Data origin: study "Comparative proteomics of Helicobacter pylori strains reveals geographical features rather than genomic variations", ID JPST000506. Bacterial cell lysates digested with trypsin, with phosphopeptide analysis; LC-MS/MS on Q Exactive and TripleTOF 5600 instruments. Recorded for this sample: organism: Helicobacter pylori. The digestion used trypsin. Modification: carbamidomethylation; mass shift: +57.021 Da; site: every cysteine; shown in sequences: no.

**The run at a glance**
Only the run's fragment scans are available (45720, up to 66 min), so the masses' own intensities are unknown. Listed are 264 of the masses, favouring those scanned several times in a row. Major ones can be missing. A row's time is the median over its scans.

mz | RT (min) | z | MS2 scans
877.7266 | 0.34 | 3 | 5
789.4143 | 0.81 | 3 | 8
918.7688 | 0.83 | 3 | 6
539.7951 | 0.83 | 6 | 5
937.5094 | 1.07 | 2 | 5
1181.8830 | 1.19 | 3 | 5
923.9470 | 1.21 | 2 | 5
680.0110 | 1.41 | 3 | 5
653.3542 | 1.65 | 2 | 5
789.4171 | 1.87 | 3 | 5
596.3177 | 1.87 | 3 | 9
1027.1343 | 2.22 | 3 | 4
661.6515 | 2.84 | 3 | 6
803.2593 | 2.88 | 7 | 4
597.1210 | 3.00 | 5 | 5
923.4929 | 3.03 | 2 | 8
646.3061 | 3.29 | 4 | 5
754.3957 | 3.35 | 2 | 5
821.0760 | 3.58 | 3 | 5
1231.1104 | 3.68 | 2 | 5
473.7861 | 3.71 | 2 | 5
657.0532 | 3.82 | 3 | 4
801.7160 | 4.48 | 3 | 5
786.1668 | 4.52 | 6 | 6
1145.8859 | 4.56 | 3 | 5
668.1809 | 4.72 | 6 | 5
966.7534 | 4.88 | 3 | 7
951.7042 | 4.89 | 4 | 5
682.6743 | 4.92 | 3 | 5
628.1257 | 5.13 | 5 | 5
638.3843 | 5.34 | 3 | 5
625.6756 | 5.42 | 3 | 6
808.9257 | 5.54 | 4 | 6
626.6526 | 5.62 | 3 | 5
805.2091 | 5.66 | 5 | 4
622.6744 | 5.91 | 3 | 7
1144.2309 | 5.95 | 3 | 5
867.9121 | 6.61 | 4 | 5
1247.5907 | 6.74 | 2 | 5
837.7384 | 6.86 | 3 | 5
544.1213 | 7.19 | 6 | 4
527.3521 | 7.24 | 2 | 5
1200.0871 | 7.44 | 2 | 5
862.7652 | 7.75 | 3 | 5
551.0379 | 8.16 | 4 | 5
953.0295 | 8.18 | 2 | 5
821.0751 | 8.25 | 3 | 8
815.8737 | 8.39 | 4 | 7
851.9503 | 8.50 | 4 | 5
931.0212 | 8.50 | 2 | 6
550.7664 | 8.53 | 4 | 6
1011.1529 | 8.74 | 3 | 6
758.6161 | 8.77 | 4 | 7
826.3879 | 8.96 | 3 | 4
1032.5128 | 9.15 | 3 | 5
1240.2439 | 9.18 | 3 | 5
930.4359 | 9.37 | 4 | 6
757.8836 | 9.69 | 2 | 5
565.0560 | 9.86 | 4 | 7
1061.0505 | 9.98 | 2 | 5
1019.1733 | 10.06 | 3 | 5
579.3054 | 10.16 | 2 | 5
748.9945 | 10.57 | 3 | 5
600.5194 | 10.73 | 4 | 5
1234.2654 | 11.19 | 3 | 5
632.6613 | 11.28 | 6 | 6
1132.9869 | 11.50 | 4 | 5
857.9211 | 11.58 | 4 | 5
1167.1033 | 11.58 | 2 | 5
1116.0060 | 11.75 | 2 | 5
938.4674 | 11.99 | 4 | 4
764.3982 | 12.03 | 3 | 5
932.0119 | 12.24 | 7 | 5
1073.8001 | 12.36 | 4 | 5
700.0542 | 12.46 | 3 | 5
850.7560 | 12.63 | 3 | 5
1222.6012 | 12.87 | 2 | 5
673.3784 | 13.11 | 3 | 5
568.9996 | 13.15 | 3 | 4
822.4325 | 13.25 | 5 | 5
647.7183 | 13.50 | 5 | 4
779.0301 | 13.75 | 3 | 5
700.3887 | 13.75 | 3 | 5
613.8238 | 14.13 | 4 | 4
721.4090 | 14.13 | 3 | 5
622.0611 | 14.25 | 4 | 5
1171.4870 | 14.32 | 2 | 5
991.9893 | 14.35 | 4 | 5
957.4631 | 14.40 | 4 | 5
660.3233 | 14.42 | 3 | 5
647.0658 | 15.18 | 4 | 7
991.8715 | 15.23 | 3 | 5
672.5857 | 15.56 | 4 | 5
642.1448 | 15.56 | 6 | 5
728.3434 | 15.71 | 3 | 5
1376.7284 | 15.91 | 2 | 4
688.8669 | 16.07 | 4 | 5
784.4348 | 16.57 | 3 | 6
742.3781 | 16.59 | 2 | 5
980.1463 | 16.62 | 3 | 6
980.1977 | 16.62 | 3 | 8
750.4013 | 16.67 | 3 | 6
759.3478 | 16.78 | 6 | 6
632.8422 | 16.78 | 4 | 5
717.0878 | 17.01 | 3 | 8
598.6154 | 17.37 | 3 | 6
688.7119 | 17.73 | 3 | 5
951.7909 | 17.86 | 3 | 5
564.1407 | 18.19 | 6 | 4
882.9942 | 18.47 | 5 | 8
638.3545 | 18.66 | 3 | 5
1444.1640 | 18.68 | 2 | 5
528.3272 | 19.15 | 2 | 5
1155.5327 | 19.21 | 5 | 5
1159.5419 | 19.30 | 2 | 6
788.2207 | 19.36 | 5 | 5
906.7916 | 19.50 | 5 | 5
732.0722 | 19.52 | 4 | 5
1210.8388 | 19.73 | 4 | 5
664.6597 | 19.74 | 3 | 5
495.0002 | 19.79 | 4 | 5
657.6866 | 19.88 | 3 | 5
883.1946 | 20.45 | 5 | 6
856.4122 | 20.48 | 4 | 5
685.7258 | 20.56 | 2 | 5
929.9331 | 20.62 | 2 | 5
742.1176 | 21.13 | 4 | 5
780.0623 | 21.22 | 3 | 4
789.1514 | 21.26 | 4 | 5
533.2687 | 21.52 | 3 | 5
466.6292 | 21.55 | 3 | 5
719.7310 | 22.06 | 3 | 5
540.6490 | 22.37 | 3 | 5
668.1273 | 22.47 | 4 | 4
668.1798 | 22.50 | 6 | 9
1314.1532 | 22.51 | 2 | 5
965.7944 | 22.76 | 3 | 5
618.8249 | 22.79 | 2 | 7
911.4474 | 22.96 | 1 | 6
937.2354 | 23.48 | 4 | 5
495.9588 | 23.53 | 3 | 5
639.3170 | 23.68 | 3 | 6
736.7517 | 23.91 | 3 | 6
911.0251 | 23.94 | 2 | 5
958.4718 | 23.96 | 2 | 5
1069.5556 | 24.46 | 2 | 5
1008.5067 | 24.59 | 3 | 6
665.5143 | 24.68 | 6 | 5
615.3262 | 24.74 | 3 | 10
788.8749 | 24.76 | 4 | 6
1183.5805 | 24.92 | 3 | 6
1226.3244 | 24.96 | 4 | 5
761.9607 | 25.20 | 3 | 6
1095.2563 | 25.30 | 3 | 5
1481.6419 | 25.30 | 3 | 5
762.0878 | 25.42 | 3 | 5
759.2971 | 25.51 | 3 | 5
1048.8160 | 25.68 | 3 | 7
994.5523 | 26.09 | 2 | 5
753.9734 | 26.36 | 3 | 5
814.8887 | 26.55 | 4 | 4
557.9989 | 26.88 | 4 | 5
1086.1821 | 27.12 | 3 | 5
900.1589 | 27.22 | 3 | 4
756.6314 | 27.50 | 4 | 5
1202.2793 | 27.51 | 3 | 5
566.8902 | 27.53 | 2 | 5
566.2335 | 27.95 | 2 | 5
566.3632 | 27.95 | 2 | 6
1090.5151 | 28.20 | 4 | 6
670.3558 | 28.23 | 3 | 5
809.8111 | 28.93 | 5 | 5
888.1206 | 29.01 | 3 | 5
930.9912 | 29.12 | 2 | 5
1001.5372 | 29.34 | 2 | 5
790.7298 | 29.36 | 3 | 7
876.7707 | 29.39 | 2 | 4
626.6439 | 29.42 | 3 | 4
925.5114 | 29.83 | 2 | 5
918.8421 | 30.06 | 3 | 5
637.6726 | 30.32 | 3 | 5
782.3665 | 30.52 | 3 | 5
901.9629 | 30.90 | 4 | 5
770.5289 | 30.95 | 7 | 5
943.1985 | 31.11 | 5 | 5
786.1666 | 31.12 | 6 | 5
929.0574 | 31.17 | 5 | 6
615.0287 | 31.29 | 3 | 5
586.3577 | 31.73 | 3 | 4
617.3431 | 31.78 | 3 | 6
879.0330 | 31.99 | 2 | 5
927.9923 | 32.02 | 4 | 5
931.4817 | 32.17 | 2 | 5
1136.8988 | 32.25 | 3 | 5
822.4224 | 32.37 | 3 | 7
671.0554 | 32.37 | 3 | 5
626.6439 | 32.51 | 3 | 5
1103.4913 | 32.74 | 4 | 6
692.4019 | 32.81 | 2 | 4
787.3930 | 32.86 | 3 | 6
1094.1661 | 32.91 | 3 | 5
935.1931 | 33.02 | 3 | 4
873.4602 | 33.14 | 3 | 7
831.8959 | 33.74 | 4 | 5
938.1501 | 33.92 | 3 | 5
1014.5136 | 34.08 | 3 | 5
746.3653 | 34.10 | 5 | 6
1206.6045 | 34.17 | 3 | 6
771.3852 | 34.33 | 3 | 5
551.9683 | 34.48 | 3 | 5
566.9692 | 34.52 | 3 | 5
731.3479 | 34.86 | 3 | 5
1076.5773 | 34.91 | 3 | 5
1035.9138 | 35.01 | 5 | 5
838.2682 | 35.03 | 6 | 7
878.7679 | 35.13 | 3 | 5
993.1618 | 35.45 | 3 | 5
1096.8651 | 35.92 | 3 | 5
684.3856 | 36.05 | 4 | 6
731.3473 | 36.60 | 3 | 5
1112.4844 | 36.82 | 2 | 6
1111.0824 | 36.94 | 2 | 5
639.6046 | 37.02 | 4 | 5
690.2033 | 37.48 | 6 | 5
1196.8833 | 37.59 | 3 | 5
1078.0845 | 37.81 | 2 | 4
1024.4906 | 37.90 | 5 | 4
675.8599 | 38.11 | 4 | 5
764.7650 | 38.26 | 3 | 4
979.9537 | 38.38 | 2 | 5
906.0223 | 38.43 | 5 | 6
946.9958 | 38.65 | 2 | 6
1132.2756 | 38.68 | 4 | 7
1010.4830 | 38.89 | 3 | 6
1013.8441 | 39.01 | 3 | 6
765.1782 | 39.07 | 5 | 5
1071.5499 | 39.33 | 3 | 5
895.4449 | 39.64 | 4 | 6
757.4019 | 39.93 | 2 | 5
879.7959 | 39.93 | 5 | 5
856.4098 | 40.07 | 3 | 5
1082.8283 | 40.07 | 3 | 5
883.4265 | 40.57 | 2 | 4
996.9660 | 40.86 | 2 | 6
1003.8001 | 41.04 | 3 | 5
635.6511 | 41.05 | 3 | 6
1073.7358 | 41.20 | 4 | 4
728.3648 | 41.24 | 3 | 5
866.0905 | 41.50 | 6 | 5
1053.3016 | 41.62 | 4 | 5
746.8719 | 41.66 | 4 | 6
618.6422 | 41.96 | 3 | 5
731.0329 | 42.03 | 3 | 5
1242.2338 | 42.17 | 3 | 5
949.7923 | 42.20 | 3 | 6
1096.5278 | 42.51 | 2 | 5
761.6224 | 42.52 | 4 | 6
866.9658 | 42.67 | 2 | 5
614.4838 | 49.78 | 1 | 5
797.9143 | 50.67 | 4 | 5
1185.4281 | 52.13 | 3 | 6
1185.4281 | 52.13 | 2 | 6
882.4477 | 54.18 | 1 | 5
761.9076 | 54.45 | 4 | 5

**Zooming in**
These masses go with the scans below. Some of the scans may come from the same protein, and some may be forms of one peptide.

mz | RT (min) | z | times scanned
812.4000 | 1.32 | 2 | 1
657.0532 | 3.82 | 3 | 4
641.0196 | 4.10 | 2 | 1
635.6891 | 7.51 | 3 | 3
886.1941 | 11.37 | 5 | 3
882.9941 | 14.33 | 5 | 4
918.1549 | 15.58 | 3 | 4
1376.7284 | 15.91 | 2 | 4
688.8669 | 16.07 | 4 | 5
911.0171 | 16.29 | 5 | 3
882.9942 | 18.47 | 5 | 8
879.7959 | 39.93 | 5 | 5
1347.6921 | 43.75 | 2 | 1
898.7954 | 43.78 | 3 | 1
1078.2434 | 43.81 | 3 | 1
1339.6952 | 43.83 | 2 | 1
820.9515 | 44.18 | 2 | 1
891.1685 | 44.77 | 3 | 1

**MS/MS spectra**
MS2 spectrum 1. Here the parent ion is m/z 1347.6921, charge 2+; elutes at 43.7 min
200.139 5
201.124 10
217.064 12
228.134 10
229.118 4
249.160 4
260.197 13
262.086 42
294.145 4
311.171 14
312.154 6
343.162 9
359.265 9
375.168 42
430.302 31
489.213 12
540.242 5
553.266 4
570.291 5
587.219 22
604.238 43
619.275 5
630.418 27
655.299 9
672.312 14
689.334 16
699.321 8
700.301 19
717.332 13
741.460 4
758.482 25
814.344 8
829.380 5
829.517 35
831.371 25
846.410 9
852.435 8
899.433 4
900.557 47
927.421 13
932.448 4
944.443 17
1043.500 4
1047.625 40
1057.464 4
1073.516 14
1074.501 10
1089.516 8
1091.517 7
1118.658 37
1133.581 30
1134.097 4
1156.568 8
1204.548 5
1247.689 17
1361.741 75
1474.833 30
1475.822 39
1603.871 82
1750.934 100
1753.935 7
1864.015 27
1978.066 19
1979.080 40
Sequence: M(+15.99)NLNDINLFELNEAFAAQSLAVLK, 40% / M(+15.99)NLNDINLFELNEAFAAQSIAVLK, 40% / M(+15.99)NINDINLFELNEAFAAQSIAVLK, 15%
The sequence fits with Ile and with Leu.
Ion assignments, assuming the first:
- y2 +LK, 260.197
- y3 +V, 359.265
- y4 +A, 430.302
- y6 +SL, 630.418
- y7 +Q, 758.482
- y8 +A, 829.517
- y9 +A, 900.557
- y10 +F, 1047.625
- y11 +A, 1118.658
- y12 +E, 1247.689
- y13 +N, 1361.741
- y14 +L, 1474.833
- y15 +E, 1603.871
- y16 +F, 1750.934
- y17 +L, 1864.015
- y18 +N, 1978.066
- b2 +M(+15.99)N, 262.086
- b3 +L, 375.168
- b4 +N, 489.213
- b5 +D, 604.238
- b6 +I, 717.332
- b7 +N, 831.371
- b8 +L, 944.443
- b9 +F, 1091.517
- y7-NH3, 741.460
- b3-CH4SO, 311.171
- b5-CH4SO, 540.242
- b5-NH3, 587.219
- b6-H2O, 699.321
- b6-NH3, 700.301
- b7-NH3, 814.344
- b8-NH3, 927.421
- b9-H2O, 1073.516
- b9-NH3, 1074.501
- b10-CH4SO, 1156.568
- internal NL-CO, 200.139
- internal SL, 201.124
- internal NL, 228.134
- internal DI, 229.118
- internal LND, 343.162
- y18 isotope, 1979.080

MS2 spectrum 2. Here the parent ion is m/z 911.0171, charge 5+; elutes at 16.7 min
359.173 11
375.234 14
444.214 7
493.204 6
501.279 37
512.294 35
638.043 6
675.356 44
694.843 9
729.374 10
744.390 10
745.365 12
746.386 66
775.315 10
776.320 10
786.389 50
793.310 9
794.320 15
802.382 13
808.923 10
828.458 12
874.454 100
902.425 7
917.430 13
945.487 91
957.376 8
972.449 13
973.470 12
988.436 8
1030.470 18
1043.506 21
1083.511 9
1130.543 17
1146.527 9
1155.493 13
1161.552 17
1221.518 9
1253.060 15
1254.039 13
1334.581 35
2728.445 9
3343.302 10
Sequence: RMGNANMIDSMIHDGLWDAFNDYHMGITADNVAQAYHISR, 60% / anything else, 40%
Ion assignments:
- y3 +ISR, 375.234
- y4 +H, 512.294
- y5 +Y, 675.356
- y6 +A, 746.386
- y7 +Q, 874.454
- y8 +A, 945.487
- b11, 1221.518
- b12 +I, 1334.581
- y6-NH3, 729.374
- internal NMI, 359.173

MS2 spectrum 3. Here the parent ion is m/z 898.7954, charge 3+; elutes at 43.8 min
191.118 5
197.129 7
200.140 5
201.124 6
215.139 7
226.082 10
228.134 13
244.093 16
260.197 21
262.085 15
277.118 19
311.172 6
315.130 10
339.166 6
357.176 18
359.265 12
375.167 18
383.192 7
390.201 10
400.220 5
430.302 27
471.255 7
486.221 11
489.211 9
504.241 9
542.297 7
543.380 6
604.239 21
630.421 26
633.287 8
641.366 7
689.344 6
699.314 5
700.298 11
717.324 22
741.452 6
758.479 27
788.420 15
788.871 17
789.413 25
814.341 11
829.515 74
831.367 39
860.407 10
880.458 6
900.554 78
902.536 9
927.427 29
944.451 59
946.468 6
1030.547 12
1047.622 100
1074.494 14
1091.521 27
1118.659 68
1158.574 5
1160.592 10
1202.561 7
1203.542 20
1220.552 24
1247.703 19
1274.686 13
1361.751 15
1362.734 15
Sequence: M(+15.99)NLNDINLFELNEAFAAQSLAVLK, 40% / M(+15.99)NLNDINLFELNEAFAAQSIAVLK, 40% / M(+15.99)NINDINLFELNEAFAAQSIAVLK, 15%
The sequence fits with Ile and with Leu.
Ion assignments, assuming the first:
- y2 +LK, 260.197
- y3 +V, 359.265
- y4 +A, 430.302
- y5 +L, 543.380
- y6 +S, 630.421
- y7 +Q, 758.479
- y8 +A, 829.515
- y9 +A, 900.554
- y10 +F, 1047.622
- y11 +A, 1118.659
- y12 +E, 1247.703
- y13 +N, 1361.751
- b2 +M(+15.99)N, 262.085
- b3 +L, 375.167
- b4 +N, 489.211
- b5 +D, 604.239
- b6 +I, 717.324
- b7 +N, 831.367
- b8 +L, 944.451
- b9 +F, 1091.521
- b10 +E, 1220.552
- y7-NH3, 741.452
- b3-CH4SO, 311.172
- b6-H2O, 699.314
- b6-NH3, 700.298
- b7-NH3, 814.341
- b8-CH4SO, 880.458
- b8-NH3, 927.427
- b9-NH3, 1074.494
- b10-H2O, 1202.561
- b10-NH3, 1203.542
- internal NL-CO, 200.140
- internal SL, 201.124
- internal NE-H2O, 226.082
- internal NL, 228.134
- internal NE, 244.093
- internal FE, 277.118
- internal NEA, 315.130
- internal ELN-H2O, 339.166
- internal ELN, 357.176
- internal LFE, 390.201
- internal AQSL, 400.220
- internal ELNE, 486.221

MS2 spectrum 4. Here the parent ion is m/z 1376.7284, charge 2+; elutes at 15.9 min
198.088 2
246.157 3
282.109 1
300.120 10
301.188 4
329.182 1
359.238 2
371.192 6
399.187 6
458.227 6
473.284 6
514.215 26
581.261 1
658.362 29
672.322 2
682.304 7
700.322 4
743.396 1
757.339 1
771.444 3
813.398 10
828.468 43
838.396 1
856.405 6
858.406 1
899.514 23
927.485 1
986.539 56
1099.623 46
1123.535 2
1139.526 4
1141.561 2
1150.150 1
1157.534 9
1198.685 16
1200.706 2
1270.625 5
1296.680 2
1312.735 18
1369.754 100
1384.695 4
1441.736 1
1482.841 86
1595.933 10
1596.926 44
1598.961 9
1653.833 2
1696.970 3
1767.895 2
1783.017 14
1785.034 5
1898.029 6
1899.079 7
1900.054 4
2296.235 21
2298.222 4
Sequence: ASGLEPSDVDSVILGNVLSAGLGQNIAR, 99%
Ion assignments:
- y2 +AR, 246.157
- y3 +I, 359.238
- y4 +N, 473.284
- y6 +GQ, 658.362
- y7 +L, 771.444
- y8 +G, 828.468
- y9 +A, 899.514
- y10 +S, 986.539
- y11 +L, 1099.623
- y12 +V, 1198.685
- y13 +N, 1312.735
- y14 +G, 1369.754
- y15 +L, 1482.841
- y16 +I, 1595.933
- b4, 329.182
- b5 +E, 458.227
- b8 +PSD, 757.339
- b9 +V, 856.405
- b12 +DSV, 1157.534
- b13 +I, 1270.625
- b17, 1653.833
- b3-H2O, 198.088
- b9-H2O, 838.396
- b12-H2O, 1139.526
- a4, 301.188
- internal PSD-H2O, 282.109
- internal PSD, 300.120
- internal PSDV, 399.187
- internal PSDVD, 514.215

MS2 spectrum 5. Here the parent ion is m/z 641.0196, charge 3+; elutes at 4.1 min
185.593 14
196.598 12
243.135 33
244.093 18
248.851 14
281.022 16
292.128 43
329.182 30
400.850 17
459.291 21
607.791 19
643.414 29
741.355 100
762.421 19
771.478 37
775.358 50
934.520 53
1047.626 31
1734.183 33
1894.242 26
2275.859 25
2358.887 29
Sequence: M(+15.99)SGIQLEVLYQALLQAK, 90%
Ion assignments:
- y4, 459.291
- y6 +AL, 643.414
- y7 +Q, 771.478
- y8 +Y, 934.520
- y9 +L, 1047.626
- b7, 775.358
- y3-NH3, 329.182

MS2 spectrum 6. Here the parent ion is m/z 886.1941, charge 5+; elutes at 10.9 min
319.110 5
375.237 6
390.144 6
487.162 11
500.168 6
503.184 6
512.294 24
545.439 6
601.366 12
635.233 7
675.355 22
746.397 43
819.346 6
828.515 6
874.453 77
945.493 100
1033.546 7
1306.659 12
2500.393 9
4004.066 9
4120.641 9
Sequence: M(+15.99)GNANMIDSMIHDGLWDAFNDYHM(+15.99)GITADNVAQAYHISR, 30% / M(+15.99)GNANMIDSM(+15.99)IHDGLWDAFNDYHMGITADNVAQAYHISR, 25% / anything else, 45%
Same sequence; the site is what is uncertain.
Ion assignments, assuming the first:
- y3 +ISR, 375.237
- y4 +H, 512.294
- y5 +Y, 675.355
- y6 +A, 746.397
- y7 +Q, 874.453
- y8 +A, 945.493
- b3 +M(+15.99)GN, 319.110
- b4 +A, 390.144
- b6 +NM, 635.233
- b5-NH3, 487.162

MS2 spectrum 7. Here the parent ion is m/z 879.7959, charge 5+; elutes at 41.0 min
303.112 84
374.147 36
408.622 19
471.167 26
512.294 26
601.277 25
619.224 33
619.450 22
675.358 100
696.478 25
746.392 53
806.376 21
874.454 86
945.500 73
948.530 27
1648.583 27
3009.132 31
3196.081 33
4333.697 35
Sequence: MGNANMIDSMIHDGLWDAFNDYHMGITADNVAQAYHISR, 60% / anything else, 40%
Ion assignments:
- y4, 512.294
- y5 +Y, 675.358
- y6 +A, 746.392
- y7 +Q, 874.454
- y8 +A, 945.500
- b3 +MGN, 303.112
- b4 +A, 374.147
- b6 +NM, 619.224
- b5-NH3, 471.167

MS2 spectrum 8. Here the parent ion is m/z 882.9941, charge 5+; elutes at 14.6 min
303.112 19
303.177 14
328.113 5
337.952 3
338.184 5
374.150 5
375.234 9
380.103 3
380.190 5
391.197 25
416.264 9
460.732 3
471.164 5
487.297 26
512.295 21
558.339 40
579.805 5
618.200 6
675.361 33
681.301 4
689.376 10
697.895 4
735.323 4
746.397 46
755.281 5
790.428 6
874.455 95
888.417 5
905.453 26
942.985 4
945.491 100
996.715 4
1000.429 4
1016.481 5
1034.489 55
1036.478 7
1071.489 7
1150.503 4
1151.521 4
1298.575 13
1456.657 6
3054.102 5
Sequence: MGNANM(+15.99)IDSMIHDGLWDAFNDYHMGITADNVAQAYHISR, 40% / MGNANMIDSMIHDGLWDAFNDYHM(+15.99)GITADNVAQAYHISR, 10% / MGNANMIDSM(+15.99)IHDGLWDAFNDYHMGITADNVAQAYHISR, 10% / anything else, 40%
Same sequence; the site is what is uncertain.
Ion assignments, assuming the first:
- y3 +ISR, 375.234
- y4 +H, 512.295
- y5 +Y, 675.361
- y5²⁺, 338.184
- y6 +A, 746.397
- y7 +Q, 874.455
- y8 +A, 945.491
- y10²⁺ +NV, 579.805
- b3 +MGN, 303.112
- b4 +A, 374.150
- b5-NH3, 471.164
- b6-NH3, 618.200

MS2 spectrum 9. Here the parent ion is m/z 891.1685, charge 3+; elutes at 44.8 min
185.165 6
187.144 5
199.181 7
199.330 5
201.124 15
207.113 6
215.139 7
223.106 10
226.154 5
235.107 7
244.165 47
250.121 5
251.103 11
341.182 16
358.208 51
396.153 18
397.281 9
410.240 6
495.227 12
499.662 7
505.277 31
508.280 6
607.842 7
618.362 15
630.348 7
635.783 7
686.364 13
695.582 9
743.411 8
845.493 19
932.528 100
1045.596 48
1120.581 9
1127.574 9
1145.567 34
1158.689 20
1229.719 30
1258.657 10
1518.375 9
Sequence: YSYYVWLVALIAALLSNLLFNPK, 99%
Ion assignments:
- y2 +PK, 244.165
- y3 +N, 358.208
- y4 +F, 505.277
- y5 +L, 618.362
- y7 +NL, 845.493
- y8 +S, 932.528
- y9 +L, 1045.596
- y10 +L, 1158.689
- y11 +A, 1229.719
- b2 +YS, 251.103
- b9, 1145.567
- b10 +L, 1258.657
- y2-H2O, 226.154
- y3-NH3, 341.182
- b3-H2O, 396.153
- a2, 223.106
- internal LS, 201.124
- internal LVAL, 397.281

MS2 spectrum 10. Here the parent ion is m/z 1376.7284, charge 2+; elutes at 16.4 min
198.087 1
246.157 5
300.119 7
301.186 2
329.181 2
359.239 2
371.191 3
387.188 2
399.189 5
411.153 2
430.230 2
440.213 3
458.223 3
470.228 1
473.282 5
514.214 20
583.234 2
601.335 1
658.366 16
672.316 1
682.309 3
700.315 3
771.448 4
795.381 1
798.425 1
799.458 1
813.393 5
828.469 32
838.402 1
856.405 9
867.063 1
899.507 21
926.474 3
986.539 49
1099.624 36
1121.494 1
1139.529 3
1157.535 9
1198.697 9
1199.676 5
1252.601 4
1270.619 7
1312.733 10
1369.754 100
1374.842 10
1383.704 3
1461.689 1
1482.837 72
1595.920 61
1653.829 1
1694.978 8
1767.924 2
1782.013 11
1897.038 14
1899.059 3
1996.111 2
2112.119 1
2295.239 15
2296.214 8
Same precursor as scan 4. Recurring here: that scan's y9, y10, y11, y12, y13, y14, y15 and y16.
Sequence: ASGLEPSDVDSVILGNVLSAGLGQNIAR, 99%
Ion assignments:
- y2 +AR, 246.157
- y3 +I, 359.239
- y4 +N, 473.282
- y5 +Q, 601.335
- y6 +G, 658.366
- y7 +L, 771.448
- y8 +G, 828.469
- y9 +A, 899.507
- y10 +S, 986.539
- y11 +L, 1099.624
- y12 +V, 1198.697
- y13 +N, 1312.733
- y14 +G, 1369.754
- y15 +L, 1482.837
- y16 +I, 1595.920
- y17 +V, 1694.978
- y18 +S, 1782.013
- y19 +D, 1897.038
- y20 +V, 1996.111
- y23 +PSD, 2295.239
- b4, 329.181
- b5 +E, 458.223
- b9, 856.405
- b12 +DSV, 1157.535
- b13 +I, 1270.619
- b14 +L, 1383.704
- b17 +GNV, 1653.829
- b3-H2O, 198.087
- b5-H2O, 440.213
- b9-H2O, 838.402
- b12-H2O, 1139.529
- b13-H2O, 1252.601
- a4, 301.186
- a5, 430.230
- internal PSD, 300.119
- internal SGLE, 387.188
- internal PSDV, 399.189
- internal PSDVD, 514.214

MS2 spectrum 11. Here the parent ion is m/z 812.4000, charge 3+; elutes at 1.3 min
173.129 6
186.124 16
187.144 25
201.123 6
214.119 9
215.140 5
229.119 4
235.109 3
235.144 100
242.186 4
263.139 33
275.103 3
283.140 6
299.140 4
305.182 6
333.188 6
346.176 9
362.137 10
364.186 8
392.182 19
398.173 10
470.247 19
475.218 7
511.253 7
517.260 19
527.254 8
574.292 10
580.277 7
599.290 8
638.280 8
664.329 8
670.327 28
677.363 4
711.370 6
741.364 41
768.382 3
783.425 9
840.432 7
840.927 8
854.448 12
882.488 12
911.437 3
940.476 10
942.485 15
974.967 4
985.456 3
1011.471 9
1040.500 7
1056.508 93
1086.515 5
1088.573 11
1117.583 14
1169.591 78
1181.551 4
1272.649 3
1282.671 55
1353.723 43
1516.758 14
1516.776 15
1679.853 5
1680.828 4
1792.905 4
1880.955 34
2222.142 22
Sequence: YVEYSLYYALIDSLAAEHSAR via the M+1 peak, 90%
Ion assignments:
- y3 +SAR, 333.188
- y4 +H, 470.247
- y5 +E, 599.290
- y6 +A, 670.327
- y7 +A, 741.364
- y8 +L, 854.448
- y10 +DS, 1056.508
- y11 +I, 1169.591
- y12 +L, 1282.671
- y13 +A, 1353.723
- y13²⁺, 677.363
- y14 +Y, 1516.776
- y15 +Y, 1679.853
- y17²⁺ +SL, 940.476
- b2 +YV, 263.139
- b3 +E, 392.182
- a2, 235.144
- a3, 364.186
- internal SL-CO, 173.129
- internal SL, 201.123
- internal VE, 229.119
- internal YA, 235.109
- internal YYA, 398.173
- internal LYYA, 511.253
Another precursor seems to contribute: TLLKPDDVM(+15.99)DGVASMIHEVGIEAM(+15.99)FPDGTK, charge 4, m/z 812.89; its peaks: b2 215.140, y3 305.182, y5 517.260, y6 664.329, b7 783.425, b8 882.488, y11 1181.551

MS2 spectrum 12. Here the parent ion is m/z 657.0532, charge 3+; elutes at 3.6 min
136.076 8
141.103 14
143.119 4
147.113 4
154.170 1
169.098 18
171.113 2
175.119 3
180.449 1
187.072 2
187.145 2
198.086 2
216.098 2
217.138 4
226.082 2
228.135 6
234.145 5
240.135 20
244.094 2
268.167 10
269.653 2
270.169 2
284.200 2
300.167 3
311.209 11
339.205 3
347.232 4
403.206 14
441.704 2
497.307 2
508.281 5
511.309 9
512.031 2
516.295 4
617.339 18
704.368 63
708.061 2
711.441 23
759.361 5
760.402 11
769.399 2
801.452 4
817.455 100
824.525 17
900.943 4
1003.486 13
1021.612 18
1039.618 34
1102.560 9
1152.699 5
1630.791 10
Sequence: KLNEIILNTILSTLNNR, 99%
Ion assignments:
- y1 +R, 175.119
- y3 +NN, 403.206
- y4 +L, 516.295
- y5 +T, 617.339
- y6 +S, 704.368
- y7 +L, 817.455
- b6, 711.441
- b7 +L, 824.525
- b9 +NT, 1039.618
- b10 +I, 1152.699
- y5-H2O²⁺, 300.167
- b3-NH3, 339.205
- b9-H2O, 1021.612
- b9-H2O²⁺, 511.309
- internal NT-H2O, 198.086
- internal NT, 216.098
- internal NE-H2O, 226.082
- internal LN, 228.135
- internal NE, 244.094

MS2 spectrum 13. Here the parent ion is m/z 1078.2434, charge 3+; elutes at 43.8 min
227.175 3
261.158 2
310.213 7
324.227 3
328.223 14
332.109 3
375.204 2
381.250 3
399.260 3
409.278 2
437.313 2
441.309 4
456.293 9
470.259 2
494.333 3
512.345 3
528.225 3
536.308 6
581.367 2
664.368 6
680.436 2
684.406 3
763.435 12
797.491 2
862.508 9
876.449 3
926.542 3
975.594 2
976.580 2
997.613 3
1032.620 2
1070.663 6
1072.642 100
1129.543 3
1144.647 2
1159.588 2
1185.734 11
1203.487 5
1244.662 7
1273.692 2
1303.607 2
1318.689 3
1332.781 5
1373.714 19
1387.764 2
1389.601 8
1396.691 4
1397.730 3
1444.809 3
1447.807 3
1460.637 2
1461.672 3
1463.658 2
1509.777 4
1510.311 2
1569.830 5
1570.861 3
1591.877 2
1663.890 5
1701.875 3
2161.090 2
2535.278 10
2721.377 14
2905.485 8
Sequence: TIILASVCTEREPVSEDFLPLVVQFLEK, 50% / TLILASVCTEREPVSEDFLPLVVQFLEK, 50%
The sequence fits with Ile and with Leu.
Ion assignments, assuming the first:
- y4, 536.308
- y5 +Q, 664.368
- y6 +V, 763.435
- y7 +V, 862.508
- y8 +L, 975.594
- y9 +P, 1072.642
- y10 +L, 1185.734
- y11 +F, 1332.781
- y12 +D, 1447.807
- y14 +SE, 1663.890
- y21, 2535.278
- y23 +SV, 2721.377
- y24²⁺ +A, 1396.691
- y25 +L, 2905.485
- y26²⁺ +I, 1509.777
- b3 +TII, 328.223
- b4 +L, 441.309
- b5 +A, 512.345
- b11, 1244.662
- b12 +E, 1373.714
- b14 +PV, 1569.830
- b19, 2161.090
- b3-H2O, 310.213
- b5-H2O, 494.333
- b6-H2O, 581.367
- b7-H2O, 680.436
- internal II, 227.175
- internal FL, 261.158
- internal LPL, 324.227
- internal SED, 332.109
- internal VQF, 375.204
- internal PLVV, 409.278
- internal PLVVQF, 684.406

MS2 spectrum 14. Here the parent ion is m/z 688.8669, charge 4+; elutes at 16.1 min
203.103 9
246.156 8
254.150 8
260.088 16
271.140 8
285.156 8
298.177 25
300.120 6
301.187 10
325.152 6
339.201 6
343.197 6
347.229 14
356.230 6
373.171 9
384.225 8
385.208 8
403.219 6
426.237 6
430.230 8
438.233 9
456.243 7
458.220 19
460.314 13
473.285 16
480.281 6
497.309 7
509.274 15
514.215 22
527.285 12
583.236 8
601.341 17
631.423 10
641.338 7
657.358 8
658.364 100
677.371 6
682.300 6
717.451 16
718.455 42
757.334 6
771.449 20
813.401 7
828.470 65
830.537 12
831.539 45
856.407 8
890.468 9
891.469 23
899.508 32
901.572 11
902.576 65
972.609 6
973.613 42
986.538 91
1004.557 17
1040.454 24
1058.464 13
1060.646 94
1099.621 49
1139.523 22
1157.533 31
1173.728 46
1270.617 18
Same neutral mass as scan 4, in a different charge state and at about the same time. Recurring here: scan 4's y2, y4, y6, y7, y8, y9, y10 and y11.
Sequence: ASGLEPSDVDSVILGNVLSAGLGQNIAR, 99%
Ion assignments:
- y2 +AR, 246.156
- y4 +NI, 473.285
- y5 +Q, 601.341
- y6 +G, 658.364
- y7 +L, 771.449
- y8 +G, 828.470
- y9 +A, 899.508
- y10 +S, 986.538
- y11 +L, 1099.621
- b5, 458.220
- b8 +PSD, 757.334
- b9 +V, 856.407
- b11 +DS, 1058.464
- b12 +V, 1157.533
- b13 +I, 1270.617
- y6-NH3, 641.338
- b11-H2O, 1040.454
- b12-H2O, 1139.523
- a5, 430.230
- internal GNV, 271.140
- internal LGN, 285.156
- internal PSD, 300.120
- internal LGNV, 384.225
- internal PSDVD, 514.215

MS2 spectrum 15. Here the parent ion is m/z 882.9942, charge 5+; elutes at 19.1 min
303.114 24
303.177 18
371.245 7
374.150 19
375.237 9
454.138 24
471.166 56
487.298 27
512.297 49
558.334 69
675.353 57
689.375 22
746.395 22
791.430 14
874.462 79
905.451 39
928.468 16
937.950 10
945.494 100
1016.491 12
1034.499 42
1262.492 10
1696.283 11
Sequence: MGNANMIDSMIHDGLWDAFNDYHM(+15.99)GITADNVAQAYHISR, 25% / MGNANMIDSM(+15.99)IHDGLWDAFNDYHMGITADNVAQAYHISR, 25% / MGNANM(+15.99)IDSMIHDGLWDAFNDYHMGITADNVAQAYHISR, 10% / anything else, 40%
Same sequence; the site is what is uncertain.
Ion assignments, assuming the first:
- y3 +ISR, 375.237
- y4 +H, 512.297
- y5 +Y, 675.353
- y6 +A, 746.395
- y7 +Q, 874.462
- y8 +A, 945.494
- b3 +MGN, 303.114
- b4 +A, 374.150
- y8-NH3, 928.468
- b5-NH3, 471.166

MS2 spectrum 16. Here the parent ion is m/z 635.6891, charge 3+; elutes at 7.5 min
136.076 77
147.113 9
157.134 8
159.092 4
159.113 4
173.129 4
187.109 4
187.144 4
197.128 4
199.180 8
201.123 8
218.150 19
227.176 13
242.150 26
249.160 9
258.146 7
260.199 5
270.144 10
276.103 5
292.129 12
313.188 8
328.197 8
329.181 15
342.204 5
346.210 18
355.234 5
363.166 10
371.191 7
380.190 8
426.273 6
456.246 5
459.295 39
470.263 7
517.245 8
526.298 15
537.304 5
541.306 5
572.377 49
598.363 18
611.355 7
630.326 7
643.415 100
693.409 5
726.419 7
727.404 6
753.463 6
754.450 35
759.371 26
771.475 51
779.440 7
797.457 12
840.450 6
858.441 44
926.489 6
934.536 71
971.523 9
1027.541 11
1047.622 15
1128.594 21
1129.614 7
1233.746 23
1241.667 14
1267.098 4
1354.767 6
Relative to scan 5, this peptide measures about 15.99 Da lighter. Recurring here: scan 5's y4, y6, y7, y8 and y9. Shifted by that mass: scan 5's b7 to 759.371.
Sequence: MSGIQLEVLYQALLQAK, 99%
Ion assignments:
- y1 +K, 147.113
- y2 +A, 218.150
- y3 +Q, 346.210
- y4 +L, 459.295
- y5 +L, 572.377
- y6 +A, 643.415
- y7 +Q, 771.475
- y8 +Y, 934.536
- y9 +L, 1047.622
- b3 +MSG, 276.103
- b5 +IQ, 517.245
- b6 +L, 630.326
- b7 +E, 759.371
- b8 +V, 858.441
- b9 +L, 971.523
- y2-NH3, 201.123
- y3-H2O, 328.197
- y3-NH3, 329.181
- y7-NH3, 754.450
- internal LL-CO, 199.180
- internal LL, 227.176
- internal IQ, 242.150
- internal SGI, 258.146
- internal YQ, 292.129
- internal QAL, 313.188
- internal LEV, 342.204
- internal IQL, 355.234
- internal YQA, 363.166
- internal QLE, 371.191
- internal QLEV, 470.263
- immonium Y, 136.076
Another precursor seems to contribute: IALQNAVSVSSLLLTTEATVHEIK, charge 4, m/z 635.11; its peaks: y2 260.199, b4 426.273, y4 526.298, b6 611.355, y6 726.419, b8 797.457, y9 1027.541, y10 1128.594, y12 1354.767

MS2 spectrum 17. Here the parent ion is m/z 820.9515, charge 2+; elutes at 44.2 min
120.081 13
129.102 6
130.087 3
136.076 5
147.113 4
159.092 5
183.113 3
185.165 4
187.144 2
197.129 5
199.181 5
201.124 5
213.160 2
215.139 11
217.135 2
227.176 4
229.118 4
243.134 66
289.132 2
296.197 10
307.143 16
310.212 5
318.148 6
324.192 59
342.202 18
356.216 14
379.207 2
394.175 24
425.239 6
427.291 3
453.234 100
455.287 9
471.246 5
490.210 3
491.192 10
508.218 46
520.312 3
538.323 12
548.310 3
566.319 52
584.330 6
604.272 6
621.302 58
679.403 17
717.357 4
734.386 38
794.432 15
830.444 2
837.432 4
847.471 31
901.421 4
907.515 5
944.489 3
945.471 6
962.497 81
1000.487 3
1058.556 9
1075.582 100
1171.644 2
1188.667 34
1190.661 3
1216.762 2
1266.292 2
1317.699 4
Sequence: (-17.03)-QVLEILDLIINSCK, 99%
Ion assignments:
- y1 +K, 147.113
- y2 +C, 307.143
- y3 +S, 394.175
- y4 +N, 508.218
- y5 +I, 621.302
- y6 +I, 734.386
- y7 +L, 847.471
- y8 +D, 962.497
- y9 +L, 1075.582
- y10 +I, 1188.667
- y11 +E, 1317.699
- b3 +(-17.03)-QVL, 324.192
- b4 +E, 453.234
- b5 +I, 566.319
- b6 +L, 679.403
- b7 +D, 794.432
- b8 +L, 907.515
- y1-H2O, 129.102
- y1-NH3, 130.087
- y2-H2O, 289.132
- y4-H2O, 490.210
- y4-NH3, 491.192
- y5-NH3, 604.272
- y6-NH3, 717.357
- y7-NH3, 830.444
- y8-H2O, 944.489
- y8-NH3, 945.471
- y9-NH3, 1058.556
- y10-NH3, 1171.644
- b5-H2O, 548.310
- a2, 183.113
- a3, 296.197
- a4, 425.239
- a5, 538.323
- internal VL-CO, 185.165
- internal IL-CO, 199.181
- internal LD-CO, 201.124
- internal VL, 213.160
- internal LE-CO, 215.139
- internal IL, 227.176
- internal LD, 229.118
- internal LE, 243.134
- internal VLE, 342.202
- internal LEI, 356.216
- internal VLEI, 455.287
- internal EILD, 471.246

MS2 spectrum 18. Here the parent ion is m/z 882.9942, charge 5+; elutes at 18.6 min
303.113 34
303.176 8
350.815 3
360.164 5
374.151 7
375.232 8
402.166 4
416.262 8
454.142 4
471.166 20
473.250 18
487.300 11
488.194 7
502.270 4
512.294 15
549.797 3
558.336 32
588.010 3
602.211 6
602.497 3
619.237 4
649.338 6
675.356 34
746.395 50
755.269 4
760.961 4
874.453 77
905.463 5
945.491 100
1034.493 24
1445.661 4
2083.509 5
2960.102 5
Sequence: MGNANMIDSMIHDGLWDAFNDYHM(+15.99)GITADNVAQAYHISR, 45% / MGNANMIDSM(+15.99)IHDGLWDAFNDYHMGITADNVAQAYHISR, 45%
Same sequence; the site is what is uncertain.
Ion assignments, assuming the first:
- y3 +ISR, 375.232
- y4 +H, 512.294
- y5 +Y, 675.356
- y6 +A, 746.395
- y7 +Q, 874.453
- y8 +A, 945.491
- y8²⁺, 473.250
- b3 +MGN, 303.113
- b4 +A, 374.151
- b5 +N, 488.194
- b6 +M, 619.237
- b5-NH3, 471.166
- b6-NH3, 602.211

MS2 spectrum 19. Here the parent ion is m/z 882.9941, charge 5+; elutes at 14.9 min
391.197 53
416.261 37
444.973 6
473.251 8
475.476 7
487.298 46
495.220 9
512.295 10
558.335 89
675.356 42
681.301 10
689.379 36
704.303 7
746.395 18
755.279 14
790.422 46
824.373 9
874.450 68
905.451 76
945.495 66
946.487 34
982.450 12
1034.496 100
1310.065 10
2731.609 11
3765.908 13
Sequence: MGNANMIDSMIHDGLWDAFNDYHM(+15.99)GITADNVAQAYHISR, 15% / MGNANM(+15.99)IDSMIHDGLWDAFNDYHMGITADNVAQAYHISR, 15% / MGNANMIDSM(+15.99)IHDGLWDAFNDYHMGITADNVAQAYHISR, 15% / M(+15.99)GNANMIDSMIHDGLWDAFNDYHMGITADNVAQAYHISR, 10% / anything else, 45%
Same sequence; the site is what is uncertain.
Ion assignments, assuming the first:
- y4, 512.295
- y5 +Y, 675.356
- y6 +A, 746.395
- y7 +Q, 874.450
- y8 +A, 945.495
- y8²⁺, 473.251

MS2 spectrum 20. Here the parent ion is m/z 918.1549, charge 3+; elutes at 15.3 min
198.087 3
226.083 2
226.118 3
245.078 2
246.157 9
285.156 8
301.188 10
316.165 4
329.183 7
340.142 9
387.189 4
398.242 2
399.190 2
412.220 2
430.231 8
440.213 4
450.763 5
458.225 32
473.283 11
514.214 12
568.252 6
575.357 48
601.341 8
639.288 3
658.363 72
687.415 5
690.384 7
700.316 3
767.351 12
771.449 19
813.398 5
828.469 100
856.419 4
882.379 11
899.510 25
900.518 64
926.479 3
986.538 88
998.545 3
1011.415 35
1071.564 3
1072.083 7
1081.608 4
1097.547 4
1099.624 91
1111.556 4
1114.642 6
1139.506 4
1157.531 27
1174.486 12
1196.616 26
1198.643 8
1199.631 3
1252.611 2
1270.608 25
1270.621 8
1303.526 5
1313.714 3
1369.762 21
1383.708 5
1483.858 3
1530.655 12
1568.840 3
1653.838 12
Same neutral mass as scan 4, at another charge. Shared peaks include that scan's y4, y6, y7, y8, y9, y10, y11 and y14.
Sequence: ASGLEPSDVDSVILGNVLSAGLGQNIAR, 99%
Ion assignments:
- y2 +AR, 246.157
- y4 +NI, 473.283
- y5 +Q, 601.341
- y6 +G, 658.363
- y7 +L, 771.449
- y8 +G, 828.469
- y9 +A, 899.510
- y10 +S, 986.538
- y11 +L, 1099.624
- y14 +GNV, 1369.762
- b4, 329.183
- b5 +E, 458.225
- b12, 1157.531
- b13 +I, 1270.621
- b14 +L, 1383.708
- b17 +GNV, 1653.838
- y11-H2O, 1081.608
- b3-H2O, 198.087
- b5-H2O, 440.213
- b13-H2O, 1252.611
- a4, 301.188
- a5, 430.231
- internal LGN, 285.156
- internal SGLE, 387.189
- internal ILGN, 398.242
- internal PSDV, 399.190
- internal PSDVD, 514.214

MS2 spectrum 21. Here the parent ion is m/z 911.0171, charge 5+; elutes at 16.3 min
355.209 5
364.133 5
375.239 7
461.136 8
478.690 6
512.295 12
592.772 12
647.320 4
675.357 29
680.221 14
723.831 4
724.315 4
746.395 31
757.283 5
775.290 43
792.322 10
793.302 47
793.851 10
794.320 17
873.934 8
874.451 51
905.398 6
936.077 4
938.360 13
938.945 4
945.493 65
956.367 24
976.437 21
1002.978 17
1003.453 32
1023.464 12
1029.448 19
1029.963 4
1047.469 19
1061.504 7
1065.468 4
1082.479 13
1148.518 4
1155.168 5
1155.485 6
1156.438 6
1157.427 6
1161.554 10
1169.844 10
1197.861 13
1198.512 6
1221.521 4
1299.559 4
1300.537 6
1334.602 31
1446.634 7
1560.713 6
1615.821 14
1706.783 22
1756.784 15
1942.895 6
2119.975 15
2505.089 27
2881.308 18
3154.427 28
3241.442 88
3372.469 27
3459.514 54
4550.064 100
Sequence: RMGNANMIDSMIHDGLWDAFNDYHMGITADNVAQAYHISR, 90%
Ion assignments:
- y3 +ISR, 375.239
- y4 +H, 512.295
- y5 +Y, 675.357
- y6 +A, 746.395
- y7 +Q, 874.451
- y8 +A, 945.493
- y15, 1615.821
- y16²⁺ +M, 873.934
- b9, 1003.453
- b11 +SM, 1221.521
- b12 +I, 1334.602
- b14²⁺ +HD, 793.851
- b16 +GL, 1756.784
- b17 +W, 1942.895
- b18²⁺ +D, 1029.448
- b22, 2505.089
- b31³⁺, 1169.844

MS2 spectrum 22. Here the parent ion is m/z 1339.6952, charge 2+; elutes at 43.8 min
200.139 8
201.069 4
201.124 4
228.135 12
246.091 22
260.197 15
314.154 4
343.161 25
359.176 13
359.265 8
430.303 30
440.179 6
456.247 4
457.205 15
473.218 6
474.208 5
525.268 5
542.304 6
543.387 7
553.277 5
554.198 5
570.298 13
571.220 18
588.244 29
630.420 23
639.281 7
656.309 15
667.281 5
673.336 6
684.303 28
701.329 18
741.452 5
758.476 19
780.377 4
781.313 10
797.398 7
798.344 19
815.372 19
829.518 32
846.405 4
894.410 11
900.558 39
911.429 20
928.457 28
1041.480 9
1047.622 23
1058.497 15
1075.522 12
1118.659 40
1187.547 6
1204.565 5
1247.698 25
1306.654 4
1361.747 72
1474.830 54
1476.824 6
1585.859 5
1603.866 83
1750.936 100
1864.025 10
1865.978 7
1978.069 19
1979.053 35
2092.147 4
Sequence: MNLNDINLFELNEAFAAQSLAVLK, 40% / MNLNDINLFELNEAFAAQSIAVLK, 40% / MNINDINLFELNEAFAAQSIAVLK, 15%
The sequence fits with Ile and with Leu.
Ion assignments, assuming the first:
- y2 +LK, 260.197
- y3 +V, 359.265
- y4 +A, 430.303
- y5 +L, 543.387
- y6 +S, 630.420
- y7 +Q, 758.476
- y8 +A, 829.518
- y9 +A, 900.558
- y10 +F, 1047.622
- y11 +A, 1118.659
- y12 +E, 1247.698
- y13 +N, 1361.747
- y14 +L, 1474.830
- y15 +E, 1603.866
- y16 +F, 1750.936
- y17 +L, 1864.025
- y18 +N, 1978.069
- b2 +MN, 246.091
- b3 +L, 359.176
- b4 +N, 473.218
- b5 +D, 588.244
- b6 +I, 701.329
- b7 +N, 815.372
- b8 +L, 928.457
- b9 +F, 1075.522
- b10 +E, 1204.565
- y7-NH3, 741.452
- y15-H2O, 1585.859
- b5-NH3, 571.220
- b6-NH3, 684.303
- b7-NH3, 798.344
- b8-NH3, 911.429
- b9-NH3, 1058.497
- b10-NH3, 1187.547
- a6, 673.336
- internal NL-CO, 200.139
- internal SL, 201.124
- internal NL, 228.135
- internal LND, 343.161
- internal LNDI, 456.247
- internal NLND, 457.205

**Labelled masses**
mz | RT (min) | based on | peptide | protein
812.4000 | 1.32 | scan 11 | YVEYSLYYALIDSLAAEHSAR via the M+1 peak | atpG
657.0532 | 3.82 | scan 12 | KLNEIILNTILSTLNNR | hemH
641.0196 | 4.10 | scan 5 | M(+15.99)SGIQLEVLYQALLQAK | pnp
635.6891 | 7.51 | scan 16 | MSGIQLEVLYQALLQAK | pnp
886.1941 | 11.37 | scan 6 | M(+15.99)GNANMIDSMIHDGLWDAFNDYHM(+15.99)GITADNVAQAYHISR (only a guess) | Acetyl-CoA C-acetyltransferase (A0A7K1P1U1), if the peptide is right
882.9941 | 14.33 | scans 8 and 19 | MGNANM(+15.99)IDSMIHDGLWDAFNDYHMGITADNVAQAYHISR (only a guess) | Acetyl-CoA C-acetyltransferase (A0A7K1P1U1), if the peptide is right
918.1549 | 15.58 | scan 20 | ASGLEPSDVDSVILGNVLSAGLGQNIAR | a variant or close relative of Acetyl-CoA C-acetyltransferase (A0A7K1P1U1)
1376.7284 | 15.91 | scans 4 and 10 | ASGLEPSDVDSVILGNVLSAGLGQNIAR | a variant or close relative of Acetyl-CoA C-acetyltransferase (A0A7K1P1U1)
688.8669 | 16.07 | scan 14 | ASGLEPSDVDSVILGNVLSAGLGQNIAR | a variant or close relative of Acetyl-CoA C-acetyltransferase (A0A7K1P1U1)
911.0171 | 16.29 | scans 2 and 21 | RMGNANMIDSMIHDGLWDAFNDYHMGITADNVAQAYHISR | Acetyl-CoA C-acetyltransferase (A0A7K1P1U1)
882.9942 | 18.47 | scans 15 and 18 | MGNANMIDSMIHDGLWDAFNDYHM(+15.99)GITADNVAQAYHISR (site uncertain) | Acetyl-CoA C-acetyltransferase (A0A7K1P1U1)
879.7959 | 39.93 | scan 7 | MGNANMIDSMIHDGLWDAFNDYHMGITADNVAQAYHISR (uncertain) | Acetyl-CoA C-acetyltransferase (A0A7K1P1U1), if the peptide is right
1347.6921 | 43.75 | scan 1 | M(+15.99)NLNDINLFELNEAFAAQSLAVLK (I or L uncertain) | Acetyl-CoA C-acetyltransferase (A0A7K1P1U1)
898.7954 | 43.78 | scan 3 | M(+15.99)NLNDINLFELNEAFAAQSLAVLK (I or L uncertain) | Acetyl-CoA C-acetyltransferase (A0A7K1P1U1)
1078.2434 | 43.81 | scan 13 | TIILASVCTEREPVSEDFLPLVVQFLEK (I or L uncertain) | pnp
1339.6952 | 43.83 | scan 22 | MNLNDINLFELNEAFAAQSLAVLK (I or L uncertain) | Acetyl-CoA C-acetyltransferase (A0A7K1P1U1)
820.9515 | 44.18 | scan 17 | (-17.03)-QVLEILDLIINSCK | Arginase (A0A6F8E8G8)
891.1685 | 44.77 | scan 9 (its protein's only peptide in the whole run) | YSYYVWLVALIAALLSNLLFNPK | Uncharacterized protein (A0A7K1P1F3) (rests on one peptide)

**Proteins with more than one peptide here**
- Scans 1, 3, 4, 10, 14, 18, 20, 21 and 22: 4 peptides of Acetyl-CoA C-acetyltransferase (F7218_07425, A0A7K1P1U1) or of its close relatives. Scans 2, 6, 7, 8, 15 and 19 may belong here too.
- Scans 5, 13 and 16: 2 peptides of Polyribonucleotide nucleotidyltransferase (pnp, A0A238GWM1). These scans cover residues 35-62 and 509-525 of its 688 residues.